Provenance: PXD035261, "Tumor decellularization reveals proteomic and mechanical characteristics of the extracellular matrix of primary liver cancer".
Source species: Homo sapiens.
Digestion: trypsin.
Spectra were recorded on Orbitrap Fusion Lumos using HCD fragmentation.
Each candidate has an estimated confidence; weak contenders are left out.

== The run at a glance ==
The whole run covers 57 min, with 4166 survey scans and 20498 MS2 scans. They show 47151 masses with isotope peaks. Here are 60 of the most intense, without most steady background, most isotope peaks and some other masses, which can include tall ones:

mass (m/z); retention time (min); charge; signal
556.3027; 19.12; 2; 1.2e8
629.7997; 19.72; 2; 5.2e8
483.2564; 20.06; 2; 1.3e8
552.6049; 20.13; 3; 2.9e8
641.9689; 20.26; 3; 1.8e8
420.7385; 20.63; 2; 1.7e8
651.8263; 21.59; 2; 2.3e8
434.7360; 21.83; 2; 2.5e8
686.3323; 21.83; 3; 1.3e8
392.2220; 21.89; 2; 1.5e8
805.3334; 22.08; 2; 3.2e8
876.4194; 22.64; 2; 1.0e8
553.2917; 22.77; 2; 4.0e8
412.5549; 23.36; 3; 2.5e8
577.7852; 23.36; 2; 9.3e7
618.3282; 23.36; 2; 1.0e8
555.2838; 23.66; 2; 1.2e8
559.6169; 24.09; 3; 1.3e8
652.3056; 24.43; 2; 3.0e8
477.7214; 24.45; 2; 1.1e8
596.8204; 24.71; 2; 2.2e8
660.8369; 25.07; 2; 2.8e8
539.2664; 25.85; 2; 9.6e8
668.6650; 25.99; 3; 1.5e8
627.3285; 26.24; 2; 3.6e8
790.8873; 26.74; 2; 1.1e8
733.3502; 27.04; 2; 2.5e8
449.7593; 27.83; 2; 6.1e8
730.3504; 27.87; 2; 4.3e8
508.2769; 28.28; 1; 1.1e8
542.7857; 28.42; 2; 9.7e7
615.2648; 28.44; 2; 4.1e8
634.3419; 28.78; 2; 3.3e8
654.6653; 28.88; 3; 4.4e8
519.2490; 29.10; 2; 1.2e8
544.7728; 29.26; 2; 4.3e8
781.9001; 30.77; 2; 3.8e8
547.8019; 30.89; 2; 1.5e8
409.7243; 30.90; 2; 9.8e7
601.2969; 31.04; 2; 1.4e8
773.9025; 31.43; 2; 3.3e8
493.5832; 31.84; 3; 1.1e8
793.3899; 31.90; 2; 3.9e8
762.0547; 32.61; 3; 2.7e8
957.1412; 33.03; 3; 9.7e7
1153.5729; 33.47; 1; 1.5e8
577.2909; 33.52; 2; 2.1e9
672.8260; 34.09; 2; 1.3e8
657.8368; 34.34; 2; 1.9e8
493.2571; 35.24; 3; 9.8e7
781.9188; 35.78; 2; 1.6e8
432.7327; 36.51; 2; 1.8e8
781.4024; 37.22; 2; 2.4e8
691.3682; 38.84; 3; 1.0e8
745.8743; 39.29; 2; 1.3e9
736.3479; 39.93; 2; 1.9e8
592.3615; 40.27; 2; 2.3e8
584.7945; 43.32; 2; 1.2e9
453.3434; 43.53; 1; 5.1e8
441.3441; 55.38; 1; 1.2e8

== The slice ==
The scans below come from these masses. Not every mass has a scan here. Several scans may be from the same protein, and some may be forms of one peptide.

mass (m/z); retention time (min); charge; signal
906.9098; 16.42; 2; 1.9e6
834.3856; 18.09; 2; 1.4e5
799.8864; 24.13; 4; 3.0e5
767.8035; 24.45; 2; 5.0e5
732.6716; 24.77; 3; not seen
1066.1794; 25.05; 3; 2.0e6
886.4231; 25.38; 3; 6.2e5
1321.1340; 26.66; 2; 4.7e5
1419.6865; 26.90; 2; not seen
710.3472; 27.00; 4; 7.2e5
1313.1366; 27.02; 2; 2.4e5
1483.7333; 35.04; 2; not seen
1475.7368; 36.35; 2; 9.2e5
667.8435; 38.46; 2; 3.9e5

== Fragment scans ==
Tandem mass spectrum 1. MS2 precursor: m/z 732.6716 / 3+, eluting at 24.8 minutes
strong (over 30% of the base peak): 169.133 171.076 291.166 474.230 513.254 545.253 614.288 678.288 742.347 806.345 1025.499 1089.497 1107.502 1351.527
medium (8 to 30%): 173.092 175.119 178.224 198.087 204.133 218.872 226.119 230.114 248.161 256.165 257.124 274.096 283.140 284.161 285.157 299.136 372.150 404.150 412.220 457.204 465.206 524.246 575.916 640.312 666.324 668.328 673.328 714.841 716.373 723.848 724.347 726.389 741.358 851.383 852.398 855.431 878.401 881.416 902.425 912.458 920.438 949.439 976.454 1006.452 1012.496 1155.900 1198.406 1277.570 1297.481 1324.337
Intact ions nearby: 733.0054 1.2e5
Candidates, best first:
1) GAAGPP[+15.9949]GP[+15.9949]P[+15.9949]GAAGTP[+15.9949]GLQGM[+15.9949]P[+15.9949]GER: 0.60
2) GAAGP[+15.9949]P[+15.9949]GPP[+15.9949]GAAGTP[+15.9949]GLQGM[+15.9949]P[+15.9949]GER: 0.10
3) another sequence or form: 0.30
Protein: Collagen alpha-1(III) chain (COL3A1, P02461), if the peptide is right
Ion assignments (first sequence): 545.253 is y10^2, 678.288 is y6, 474.230 is y4, 806.345 is y7, 1089.497 is y10, 1025.499 is y10-CH4SO, 1107.502 is b14, 614.288 is y6-CH4SO, 171.076 is P[+15.9949]G internal, 742.347 is y7-CH4SO, 513.254 is y10-CH4SO^2, 175.119 is y1, 1006.452 is b13, 412.220 is P[+15.9949]GLQ internal, 878.401 is b11, 976.454 is y9, 230.114 is AGT internal, 855.431 is y8-CH4SO, 457.204 is y4-NH3, 949.439 is b12, 1277.570 is b16, 524.246 is b7, 912.458 is y9-CH4SO, 257.124 is b4, 226.119 is AGP internal, 284.161 is P[+15.9949]GL internal

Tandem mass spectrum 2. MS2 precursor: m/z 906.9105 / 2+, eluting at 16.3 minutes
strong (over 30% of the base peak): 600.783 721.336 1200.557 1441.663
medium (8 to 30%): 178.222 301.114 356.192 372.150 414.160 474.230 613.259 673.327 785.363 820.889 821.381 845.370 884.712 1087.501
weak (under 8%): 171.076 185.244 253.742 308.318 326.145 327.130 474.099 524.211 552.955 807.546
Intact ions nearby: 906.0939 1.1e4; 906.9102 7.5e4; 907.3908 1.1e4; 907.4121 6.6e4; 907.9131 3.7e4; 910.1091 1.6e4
Candidates, best first:
1) GDAGAP[+15.9949]GAP[+15.9949]GGKGDAGAP[+15.9949]GER: 0.40
2) another sequence or form: 0.60
Protein: Collagen alpha-1(III) chain (COL3A1, P02461), if the peptide is right
Ion assignments: 721.336 is y16^2, 1200.557 is y13, 1441.663 is y16, 600.783 is y13^2, 673.327 is y7, 845.370 is y9, 372.150 is b5, 474.230 is y4, 356.192 is P[+15.9949]GGK internal, 613.259 is b8, 820.889 is y19^2, 785.363 is y18^2, 1087.501 is y12, 301.114 is b4, 524.211 is b7-H2O, 171.076 is P[+15.9949]G internal

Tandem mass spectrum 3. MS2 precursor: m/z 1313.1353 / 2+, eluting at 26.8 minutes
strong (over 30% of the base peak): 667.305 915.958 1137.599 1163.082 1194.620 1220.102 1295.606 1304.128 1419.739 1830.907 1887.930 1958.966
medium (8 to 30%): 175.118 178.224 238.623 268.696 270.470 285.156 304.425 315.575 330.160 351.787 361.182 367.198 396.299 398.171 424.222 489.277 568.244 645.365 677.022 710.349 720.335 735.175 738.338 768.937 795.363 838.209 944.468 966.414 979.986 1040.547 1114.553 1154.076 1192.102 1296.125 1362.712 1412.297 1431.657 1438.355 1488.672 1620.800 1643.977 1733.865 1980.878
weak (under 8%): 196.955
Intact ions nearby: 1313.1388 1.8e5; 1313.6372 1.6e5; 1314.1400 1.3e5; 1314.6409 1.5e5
Candidates, best first:
1) GEGGPP[+15.9949]GVAGPP[+15.9949]GGSGPAGPP[+15.9949]GPQGVKGER: 0.65
2) another sequence or form: 0.35
Protein: Collagen alpha-1(III) chain (COL3A1, P02461), if the peptide is right
Ion assignments: 1163.082 is y26^2, 1887.930 is y21, 1137.599 is y11, 1830.907 is y20, 915.958 is y20^2, 1220.102 is y28^2, 1958.966 is y22, 1194.620 is y12, 1304.128 is parent-H2O^2, 667.305 is b8, 1419.739 is y15, 738.338 is b9, 1362.712 is y14, 361.182 is y3, 944.468 is y21^2, 1040.547 is y10, 1733.865 is y19, 795.363 is b10, 1488.672 is b19, 489.277 is y4, 979.986 is y22^2, 720.335 is b9-H2O, 175.118 is y1, 1431.657 is b18, 367.198 is PP[+15.9949]GV internal, 645.365 is y6, 285.156 is QGV internal, 1114.553 is y25^2, 1620.800 is y18, 1154.076 is y26-H2O^2, 710.349 is a9, 398.171 is b5

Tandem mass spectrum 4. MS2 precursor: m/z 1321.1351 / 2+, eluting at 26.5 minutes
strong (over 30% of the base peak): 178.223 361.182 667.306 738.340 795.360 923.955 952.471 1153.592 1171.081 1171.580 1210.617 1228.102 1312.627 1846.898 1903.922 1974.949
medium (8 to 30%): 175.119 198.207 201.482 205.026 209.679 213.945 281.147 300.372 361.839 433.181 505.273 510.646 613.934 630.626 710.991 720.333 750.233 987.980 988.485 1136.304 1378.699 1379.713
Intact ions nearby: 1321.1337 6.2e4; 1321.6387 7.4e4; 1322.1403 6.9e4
Candidates, best first:
1) GEGGPP[+15.9949]GVAGPP[+15.9949]GGSGPAGP[+15.9949]P[+15.9949]GPQGVKGER: 0.15
2) GEGGPP[+15.9949]GVAGPP[+15.9949]GGSGPAGPP[+15.9949]GP[+15.9949]QGVKGER: 0.15
3) another sequence or form: 0.70
Protein: Collagen alpha-1(III) chain (COL3A1, P02461), if the peptide is right
Ion assignments (first sequence): 1846.898 is y20, 1171.580 is y26^2 iso1, 1153.592 is y11, 1903.922 is y21, 923.955 is y20^2, 1312.627 is parent-NH3^2, 1974.949 is y22, 1171.081 is y26^2, 1228.102 is y28^2, 1210.617 is y12, 361.182 is y3, 952.471 is y21^2, 667.306 is b8, 738.340 is b9, 795.360 is b10, 988.485 is y22^2 iso1, 1379.713 is y14 iso1, 1378.699 is y14, 720.333 is b9-H2O, 987.980 is y22^2, 175.119 is y1

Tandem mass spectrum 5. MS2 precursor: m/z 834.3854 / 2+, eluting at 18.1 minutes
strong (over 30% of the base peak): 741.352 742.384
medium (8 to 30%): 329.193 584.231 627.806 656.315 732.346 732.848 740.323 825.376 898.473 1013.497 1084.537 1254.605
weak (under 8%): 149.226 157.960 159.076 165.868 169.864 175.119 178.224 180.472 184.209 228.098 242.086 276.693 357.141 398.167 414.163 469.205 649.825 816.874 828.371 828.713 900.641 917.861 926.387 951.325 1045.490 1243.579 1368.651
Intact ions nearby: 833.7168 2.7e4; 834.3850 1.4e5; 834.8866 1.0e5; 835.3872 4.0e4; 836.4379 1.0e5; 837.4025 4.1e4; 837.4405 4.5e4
Candidates, best first:
1) GEP[+15.9949]GGP[+15.9949]GADGVP[+15.9949]GKDGPR: 0.75
2) another sequence or form: 0.25
Protein: Collagen alpha-1(III) chain (COL3A1, P02461), if the peptide is right
Ion assignments: 741.352 is y16^2, 742.384 is y7, 898.473 is y9, 329.193 is y3, 627.806 is y13^2, 1013.497 is y10, 584.231 is b7, 732.848 is y16-H2O^2 iso1, 1254.605 is y13, 656.315 is y14^2, 732.346 is y16-H2O^2, 1084.537 is y11, 825.376 is parent-H2O^2, 469.205 is P[+15.9949]GGP[+15.9949]GA internal, 1368.651 is y15, 175.119 is y1, 398.167 is P[+15.9949]GGP[+15.9949]G internal, 228.098 is P[+15.9949]GG internal, 414.163 is b5, 357.141 is b4, 926.387 is b11, 159.076 is a2

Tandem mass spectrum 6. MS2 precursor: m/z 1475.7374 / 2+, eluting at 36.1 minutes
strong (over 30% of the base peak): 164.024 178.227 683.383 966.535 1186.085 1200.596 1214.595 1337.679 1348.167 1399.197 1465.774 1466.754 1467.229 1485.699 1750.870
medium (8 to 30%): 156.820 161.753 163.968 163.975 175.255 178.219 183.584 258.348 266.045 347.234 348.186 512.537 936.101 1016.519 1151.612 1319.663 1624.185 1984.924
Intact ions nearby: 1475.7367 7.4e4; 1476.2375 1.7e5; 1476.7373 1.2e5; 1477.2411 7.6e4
Candidates, best first:
1) GPTGPIGPP[+15.9949]GPAGQP[+15.9949]GDKGEGGAP[+15.9949]GLP[+15.9949]GIAGPR: 0.30
2) another sequence or form: 0.70
Protein: Collagen alpha-1(III) chain (COL3A1, P02461), if the peptide is right
Ion assignments: 1186.085 is y26^2, 1214.595 is y27^2, 966.535 is y10, 1465.774 is y16, 1467.229 is parent-NH3^2, 1750.870 is y19, 1485.699 is b17, 1348.167 is y30^2, 1337.679 is y15, 683.383 is y7, 1200.596 is b14, 1151.612 is y13, 1984.924 is b23, 1319.663 is y29^2

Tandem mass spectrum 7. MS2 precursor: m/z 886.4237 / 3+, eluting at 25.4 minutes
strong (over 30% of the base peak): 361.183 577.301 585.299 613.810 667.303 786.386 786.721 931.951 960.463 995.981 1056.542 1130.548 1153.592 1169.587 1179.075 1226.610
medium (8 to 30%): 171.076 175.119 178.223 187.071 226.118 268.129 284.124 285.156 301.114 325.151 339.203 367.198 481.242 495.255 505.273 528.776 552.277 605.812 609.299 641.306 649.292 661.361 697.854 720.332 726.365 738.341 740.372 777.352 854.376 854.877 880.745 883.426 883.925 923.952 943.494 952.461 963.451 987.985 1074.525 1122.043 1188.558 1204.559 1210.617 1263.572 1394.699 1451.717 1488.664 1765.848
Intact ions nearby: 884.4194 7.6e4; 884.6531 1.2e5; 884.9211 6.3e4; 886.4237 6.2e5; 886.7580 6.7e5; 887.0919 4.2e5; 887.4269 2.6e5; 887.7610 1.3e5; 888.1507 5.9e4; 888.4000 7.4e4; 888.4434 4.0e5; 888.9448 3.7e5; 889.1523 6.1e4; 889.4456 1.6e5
Candidates, best first: unidentified

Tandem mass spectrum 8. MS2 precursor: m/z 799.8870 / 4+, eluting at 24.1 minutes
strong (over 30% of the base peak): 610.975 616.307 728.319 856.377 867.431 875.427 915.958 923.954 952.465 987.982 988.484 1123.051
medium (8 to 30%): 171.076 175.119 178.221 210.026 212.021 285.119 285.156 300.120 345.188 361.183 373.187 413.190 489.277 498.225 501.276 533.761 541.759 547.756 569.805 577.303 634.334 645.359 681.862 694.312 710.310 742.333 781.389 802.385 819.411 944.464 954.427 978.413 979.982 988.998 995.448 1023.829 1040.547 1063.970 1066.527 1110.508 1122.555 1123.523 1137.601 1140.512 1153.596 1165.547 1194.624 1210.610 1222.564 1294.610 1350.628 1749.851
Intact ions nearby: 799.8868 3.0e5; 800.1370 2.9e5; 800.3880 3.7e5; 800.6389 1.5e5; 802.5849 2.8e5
Candidates, best first:
1) GAP[+15.9949]GEKGEGGPP[+15.9949]GVAGPP[+15.9949]GGSGPAGP[+15.9949]P[+15.9949]GPQGVKGER: 0.20
2) GAP[+15.9949]GEKGEGGPP[+15.9949]GVAGP[+15.9949]P[+15.9949]GGSGPAGPP[+15.9949]GPQGVKGER: 0.10
3) another sequence or form: 0.70
Protein: Collagen alpha-1(III) chain (COL3A1, P02461), if the peptide is right
Ion assignments (first sequence): 923.954 is y20^2, 952.465 is y21^2, 875.427 is y19^2, 988.484 is y22^2 iso1, 616.307 is y20^3, 987.982 is y22^2, 1123.051 is y25^2 iso1, 856.377 is b10, 1040.547 is y10, 1350.628 is b16, 1222.564 is b14, 1122.555 is y25^2, 171.076 is P[+15.9949]G internal, 781.389 is y17-H2O^2, 1153.596 is y11, 175.119 is y1, 1749.851 is y19, 577.303 is y11^2, 361.183 is y3, 1210.610 is y12, 489.277 is y4, 645.359 is y6, 300.120 is P[+15.9949]GE internal, 742.333 is b8, 285.156 is QGV internal

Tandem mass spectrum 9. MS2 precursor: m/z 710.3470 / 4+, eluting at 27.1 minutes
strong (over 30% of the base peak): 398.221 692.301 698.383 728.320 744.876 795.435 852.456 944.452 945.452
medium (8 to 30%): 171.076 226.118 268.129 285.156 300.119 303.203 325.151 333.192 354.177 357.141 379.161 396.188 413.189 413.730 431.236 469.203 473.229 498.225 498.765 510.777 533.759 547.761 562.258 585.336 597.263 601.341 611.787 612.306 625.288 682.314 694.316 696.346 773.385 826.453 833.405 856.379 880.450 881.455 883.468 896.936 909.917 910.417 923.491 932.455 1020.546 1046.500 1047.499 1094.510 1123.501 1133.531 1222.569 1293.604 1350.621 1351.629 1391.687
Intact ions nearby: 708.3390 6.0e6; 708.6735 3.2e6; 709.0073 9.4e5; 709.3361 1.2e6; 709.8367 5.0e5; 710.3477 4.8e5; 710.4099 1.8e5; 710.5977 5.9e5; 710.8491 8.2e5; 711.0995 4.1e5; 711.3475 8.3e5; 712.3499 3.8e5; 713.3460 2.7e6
Candidates, best first:
1) GAP[+15.9949]GEKGEGGPP[+15.9949]GVAGPP[+15.9949]GGSGPAGPP[+15.9949]GPQGVK: 0.35
2) another sequence or form: 0.65
Protein: Collagen alpha-1(III) chain (COL3A1, P02461), if the peptide is right
Ion assignments: 795.435 is y8, 698.383 is y7, 852.456 is y9, 744.876 is y17^2, 398.221 is y8^2, 856.379 is b10, 910.417 is b22^2 iso1, 1222.569 is b14, 510.777 is y11^2, 1020.546 is y11, 585.336 is y6, 268.129 is GPP[+15.9949] internal, 171.076 is P[+15.9949]G internal, 469.203 is PP[+15.9949]GGSG internal, 1391.687 is y16, 1123.501 is b13, 611.787 is b14^2, 1351.629 is b16 iso1, 923.491 is y10, 226.118 is PQ internal, 1350.621 is b16, 1133.531 is y27-NH3^2, 562.258 is b13^2, 773.385 is y18^2, 1293.604 is b15, 396.188 is P[+15.9949]GPQ internal, 300.119 is P[+15.9949]GE internal, 696.346 is y16^2, 909.917 is b22^2, 303.203 is y3, 325.151 is GGPP[+15.9949] internal, 285.156 is QGV internal

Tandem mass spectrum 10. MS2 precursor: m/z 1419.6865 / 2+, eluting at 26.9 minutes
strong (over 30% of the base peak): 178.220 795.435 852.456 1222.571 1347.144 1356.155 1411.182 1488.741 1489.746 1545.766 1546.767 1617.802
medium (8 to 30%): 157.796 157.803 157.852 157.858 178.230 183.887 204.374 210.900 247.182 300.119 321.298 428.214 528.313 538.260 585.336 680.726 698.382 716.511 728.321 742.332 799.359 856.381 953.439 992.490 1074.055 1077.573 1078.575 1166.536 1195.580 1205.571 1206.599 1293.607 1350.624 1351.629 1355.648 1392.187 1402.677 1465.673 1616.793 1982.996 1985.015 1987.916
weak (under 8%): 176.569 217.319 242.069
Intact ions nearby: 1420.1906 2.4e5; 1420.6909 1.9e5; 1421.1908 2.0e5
Candidates, best first:
1) GAP[+15.9949]GEKGEGGPP[+15.9949]GVAGPP[+15.9949]GGSGPAGPP[+15.9949]GPQGVK: 0.35
2) another sequence or form: 0.65
Protein: Collagen alpha-1(III) chain (COL3A1, P02461), if the peptide is right
Ion assignments: 795.435 is y8, 1546.767 is y18 iso1, 1489.746 is y17 iso1, 1617.802 is y19 iso1, 1488.741 is y17, 1222.571 is b14, 1411.182 is parent-NH3^2, 852.456 is y9, 1347.144 is y31-NH3^2, 1545.766 is y18, 1293.607 is b15, 428.214 is P[+15.9949]GEK internal, 1616.793 is y19, 1351.629 is b16 iso1, 742.332 is b8, 1350.624 is b16, 1982.996 is y23, 528.313 is y5, 698.382 is y7, 1077.573 is y12, 856.381 is b10, 1355.648 is y31^2, 953.439 is b11, 300.119 is P[+15.9949]GE internal, 585.336 is y6, 538.260 is b6-H2O, 799.359 is b9

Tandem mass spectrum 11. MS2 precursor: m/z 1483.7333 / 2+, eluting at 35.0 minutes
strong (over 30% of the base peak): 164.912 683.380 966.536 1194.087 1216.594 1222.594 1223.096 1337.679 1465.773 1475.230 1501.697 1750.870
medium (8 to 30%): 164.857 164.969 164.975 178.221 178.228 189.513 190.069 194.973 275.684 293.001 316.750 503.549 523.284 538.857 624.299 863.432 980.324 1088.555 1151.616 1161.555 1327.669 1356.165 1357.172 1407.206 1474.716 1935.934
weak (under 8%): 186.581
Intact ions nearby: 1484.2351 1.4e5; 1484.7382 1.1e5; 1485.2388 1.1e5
Candidates, best first:
1) GPTGPIGP[+15.9949]P[+15.9949]GPAGQP[+15.9949]GDKGEGGAP[+15.9949]GLP[+15.9949]GIAGPR: 0.30
2) GPTGPIGPP[+15.9949]GP[+15.9949]AGQP[+15.9949]GDKGEGGAP[+15.9949]GLP[+15.9949]GIAGPR: 0.05
3) another sequence or form: 0.65
Protein: Collagen alpha-1(III) chain (COL3A1, P02461), if the peptide is right
Ion assignments (first sequence): 1223.096 is y27^2 iso1, 1465.773 is y16, 1750.870 is y19, 966.536 is y10, 1194.087 is y26^2, 1475.230 is parent-NH3^2, 1222.594 is y27^2, 1501.697 is b17, 1216.594 is b14, 683.380 is y7, 1337.679 is y15, 1327.669 is y29^2, 1474.716 is parent-H2O^2, 1151.616 is y13, 1935.934 is y21, 1088.555 is b13, 863.432 is b10, 523.284 is b6, 1356.165 is y30^2

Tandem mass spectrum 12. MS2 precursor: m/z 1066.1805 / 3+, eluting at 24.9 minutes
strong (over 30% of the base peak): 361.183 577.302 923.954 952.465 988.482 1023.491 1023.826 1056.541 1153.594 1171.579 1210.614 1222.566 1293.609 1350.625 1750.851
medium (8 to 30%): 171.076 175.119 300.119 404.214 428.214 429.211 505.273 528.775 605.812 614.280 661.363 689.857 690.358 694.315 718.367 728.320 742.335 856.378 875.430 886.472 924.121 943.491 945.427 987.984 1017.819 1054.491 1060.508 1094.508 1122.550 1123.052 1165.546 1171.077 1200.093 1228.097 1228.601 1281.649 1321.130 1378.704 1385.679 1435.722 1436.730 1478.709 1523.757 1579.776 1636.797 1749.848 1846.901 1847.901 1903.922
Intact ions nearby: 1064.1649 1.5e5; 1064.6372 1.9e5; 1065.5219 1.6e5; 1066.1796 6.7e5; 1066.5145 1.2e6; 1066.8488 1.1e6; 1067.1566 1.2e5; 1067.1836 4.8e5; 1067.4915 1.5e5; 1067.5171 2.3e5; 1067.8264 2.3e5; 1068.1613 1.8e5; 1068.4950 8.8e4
Candidates, best first: no peptide assigned

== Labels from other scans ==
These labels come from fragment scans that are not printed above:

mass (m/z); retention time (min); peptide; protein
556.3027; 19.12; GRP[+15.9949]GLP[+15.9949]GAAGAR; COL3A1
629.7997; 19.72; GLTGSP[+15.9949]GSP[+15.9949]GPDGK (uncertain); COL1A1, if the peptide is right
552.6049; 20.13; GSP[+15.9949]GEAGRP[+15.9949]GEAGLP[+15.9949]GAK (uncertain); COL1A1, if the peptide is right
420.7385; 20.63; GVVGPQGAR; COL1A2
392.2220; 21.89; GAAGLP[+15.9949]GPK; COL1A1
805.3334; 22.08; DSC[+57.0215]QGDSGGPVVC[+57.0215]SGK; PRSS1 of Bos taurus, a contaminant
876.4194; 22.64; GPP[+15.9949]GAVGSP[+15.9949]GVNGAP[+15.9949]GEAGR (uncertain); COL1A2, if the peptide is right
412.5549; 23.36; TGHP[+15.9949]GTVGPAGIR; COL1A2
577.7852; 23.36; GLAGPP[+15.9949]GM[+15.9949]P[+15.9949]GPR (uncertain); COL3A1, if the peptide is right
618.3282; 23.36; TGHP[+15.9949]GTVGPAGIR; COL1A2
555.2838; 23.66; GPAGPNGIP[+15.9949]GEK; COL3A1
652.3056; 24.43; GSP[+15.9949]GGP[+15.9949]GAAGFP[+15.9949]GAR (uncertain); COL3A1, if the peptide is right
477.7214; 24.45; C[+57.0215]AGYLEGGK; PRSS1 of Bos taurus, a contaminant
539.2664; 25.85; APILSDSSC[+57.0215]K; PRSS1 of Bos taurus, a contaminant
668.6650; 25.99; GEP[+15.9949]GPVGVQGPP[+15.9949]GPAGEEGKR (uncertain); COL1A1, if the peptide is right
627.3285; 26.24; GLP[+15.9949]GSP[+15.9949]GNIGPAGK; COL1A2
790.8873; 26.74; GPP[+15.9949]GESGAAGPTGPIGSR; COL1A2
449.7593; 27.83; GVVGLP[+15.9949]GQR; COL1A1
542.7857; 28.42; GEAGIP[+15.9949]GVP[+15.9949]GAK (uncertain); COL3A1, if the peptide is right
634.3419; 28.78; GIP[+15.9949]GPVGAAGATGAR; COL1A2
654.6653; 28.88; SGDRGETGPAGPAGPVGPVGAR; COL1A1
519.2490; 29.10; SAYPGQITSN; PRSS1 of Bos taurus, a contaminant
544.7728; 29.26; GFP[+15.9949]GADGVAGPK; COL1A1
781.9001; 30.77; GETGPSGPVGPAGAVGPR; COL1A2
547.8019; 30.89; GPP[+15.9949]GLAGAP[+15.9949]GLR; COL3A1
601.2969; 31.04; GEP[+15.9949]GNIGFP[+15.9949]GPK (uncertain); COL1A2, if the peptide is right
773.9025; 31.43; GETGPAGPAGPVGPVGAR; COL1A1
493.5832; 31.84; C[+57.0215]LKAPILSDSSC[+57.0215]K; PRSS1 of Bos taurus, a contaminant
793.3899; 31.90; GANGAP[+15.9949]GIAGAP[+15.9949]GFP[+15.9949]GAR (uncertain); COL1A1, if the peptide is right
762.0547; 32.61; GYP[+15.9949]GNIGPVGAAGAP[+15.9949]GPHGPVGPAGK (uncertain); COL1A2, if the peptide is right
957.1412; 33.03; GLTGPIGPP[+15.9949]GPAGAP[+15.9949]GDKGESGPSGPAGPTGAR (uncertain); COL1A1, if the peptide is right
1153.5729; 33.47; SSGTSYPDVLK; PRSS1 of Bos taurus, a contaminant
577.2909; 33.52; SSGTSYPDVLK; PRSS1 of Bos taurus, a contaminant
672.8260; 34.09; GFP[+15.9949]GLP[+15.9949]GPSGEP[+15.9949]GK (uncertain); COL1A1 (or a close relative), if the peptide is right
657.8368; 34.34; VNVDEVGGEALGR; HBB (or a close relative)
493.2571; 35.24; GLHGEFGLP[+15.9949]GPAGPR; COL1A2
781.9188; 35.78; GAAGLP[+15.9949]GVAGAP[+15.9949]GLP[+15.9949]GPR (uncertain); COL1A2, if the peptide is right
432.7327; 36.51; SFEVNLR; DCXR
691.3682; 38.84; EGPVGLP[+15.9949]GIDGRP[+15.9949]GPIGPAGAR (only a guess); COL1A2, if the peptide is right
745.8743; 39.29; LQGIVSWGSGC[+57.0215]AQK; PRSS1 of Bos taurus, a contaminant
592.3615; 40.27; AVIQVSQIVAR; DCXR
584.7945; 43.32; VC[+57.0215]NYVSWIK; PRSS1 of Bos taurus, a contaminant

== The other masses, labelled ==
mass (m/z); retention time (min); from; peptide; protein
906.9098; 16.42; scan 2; GDAGAP[+15.9949]GAP[+15.9949]GGKGDAGAP[+15.9949]GER (only a guess); COL3A1, if the peptide is right
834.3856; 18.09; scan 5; GEP[+15.9949]GGP[+15.9949]GADGVP[+15.9949]GKDGPR (uncertain); COL3A1, if the peptide is right
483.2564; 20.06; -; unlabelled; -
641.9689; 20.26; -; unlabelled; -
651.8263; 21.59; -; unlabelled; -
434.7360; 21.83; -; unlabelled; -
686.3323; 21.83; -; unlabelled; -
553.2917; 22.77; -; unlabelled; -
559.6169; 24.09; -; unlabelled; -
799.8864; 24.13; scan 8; GAP[+15.9949]GEKGEGGPP[+15.9949]GVAGPP[+15.9949]GGSGPAGP[+15.9949]P[+15.9949]GPQGVKGER (only a guess); COL3A1, if the peptide is right
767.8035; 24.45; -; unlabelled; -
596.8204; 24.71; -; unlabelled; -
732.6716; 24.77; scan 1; GAAGPP[+15.9949]GP[+15.9949]P[+15.9949]GAAGTP[+15.9949]GLQGM[+15.9949]P[+15.9949]GER (uncertain); COL3A1, if the peptide is right
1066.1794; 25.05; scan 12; unlabelled; -
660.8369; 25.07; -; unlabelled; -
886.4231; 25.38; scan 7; unlabelled; -
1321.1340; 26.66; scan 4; GEGGPP[+15.9949]GVAGPP[+15.9949]GGSGPAGP[+15.9949]P[+15.9949]GPQGVKGER (only a guess); COL3A1, if the peptide is right
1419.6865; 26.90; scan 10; GAP[+15.9949]GEKGEGGPP[+15.9949]GVAGPP[+15.9949]GGSGPAGPP[+15.9949]GPQGVK (only a guess); COL3A1, if the peptide is right
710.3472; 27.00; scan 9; GAP[+15.9949]GEKGEGGPP[+15.9949]GVAGPP[+15.9949]GGSGPAGPP[+15.9949]GPQGVK (only a guess); COL3A1, if the peptide is right
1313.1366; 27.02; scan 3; GEGGPP[+15.9949]GVAGPP[+15.9949]GGSGPAGPP[+15.9949]GPQGVKGER (uncertain); COL3A1, if the peptide is right
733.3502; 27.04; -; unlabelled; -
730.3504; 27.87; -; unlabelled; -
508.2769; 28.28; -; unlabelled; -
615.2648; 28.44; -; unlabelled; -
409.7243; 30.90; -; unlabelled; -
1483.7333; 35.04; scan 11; GPTGPIGP[+15.9949]P[+15.9949]GPAGQP[+15.9949]GDKGEGGAP[+15.9949]GLP[+15.9949]GIAGPR (only a guess); COL3A1, if the peptide is right
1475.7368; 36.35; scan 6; GPTGPIGPP[+15.9949]GPAGQP[+15.9949]GDKGEGGAP[+15.9949]GLP[+15.9949]GIAGPR (only a guess); COL3A1, if the peptide is right
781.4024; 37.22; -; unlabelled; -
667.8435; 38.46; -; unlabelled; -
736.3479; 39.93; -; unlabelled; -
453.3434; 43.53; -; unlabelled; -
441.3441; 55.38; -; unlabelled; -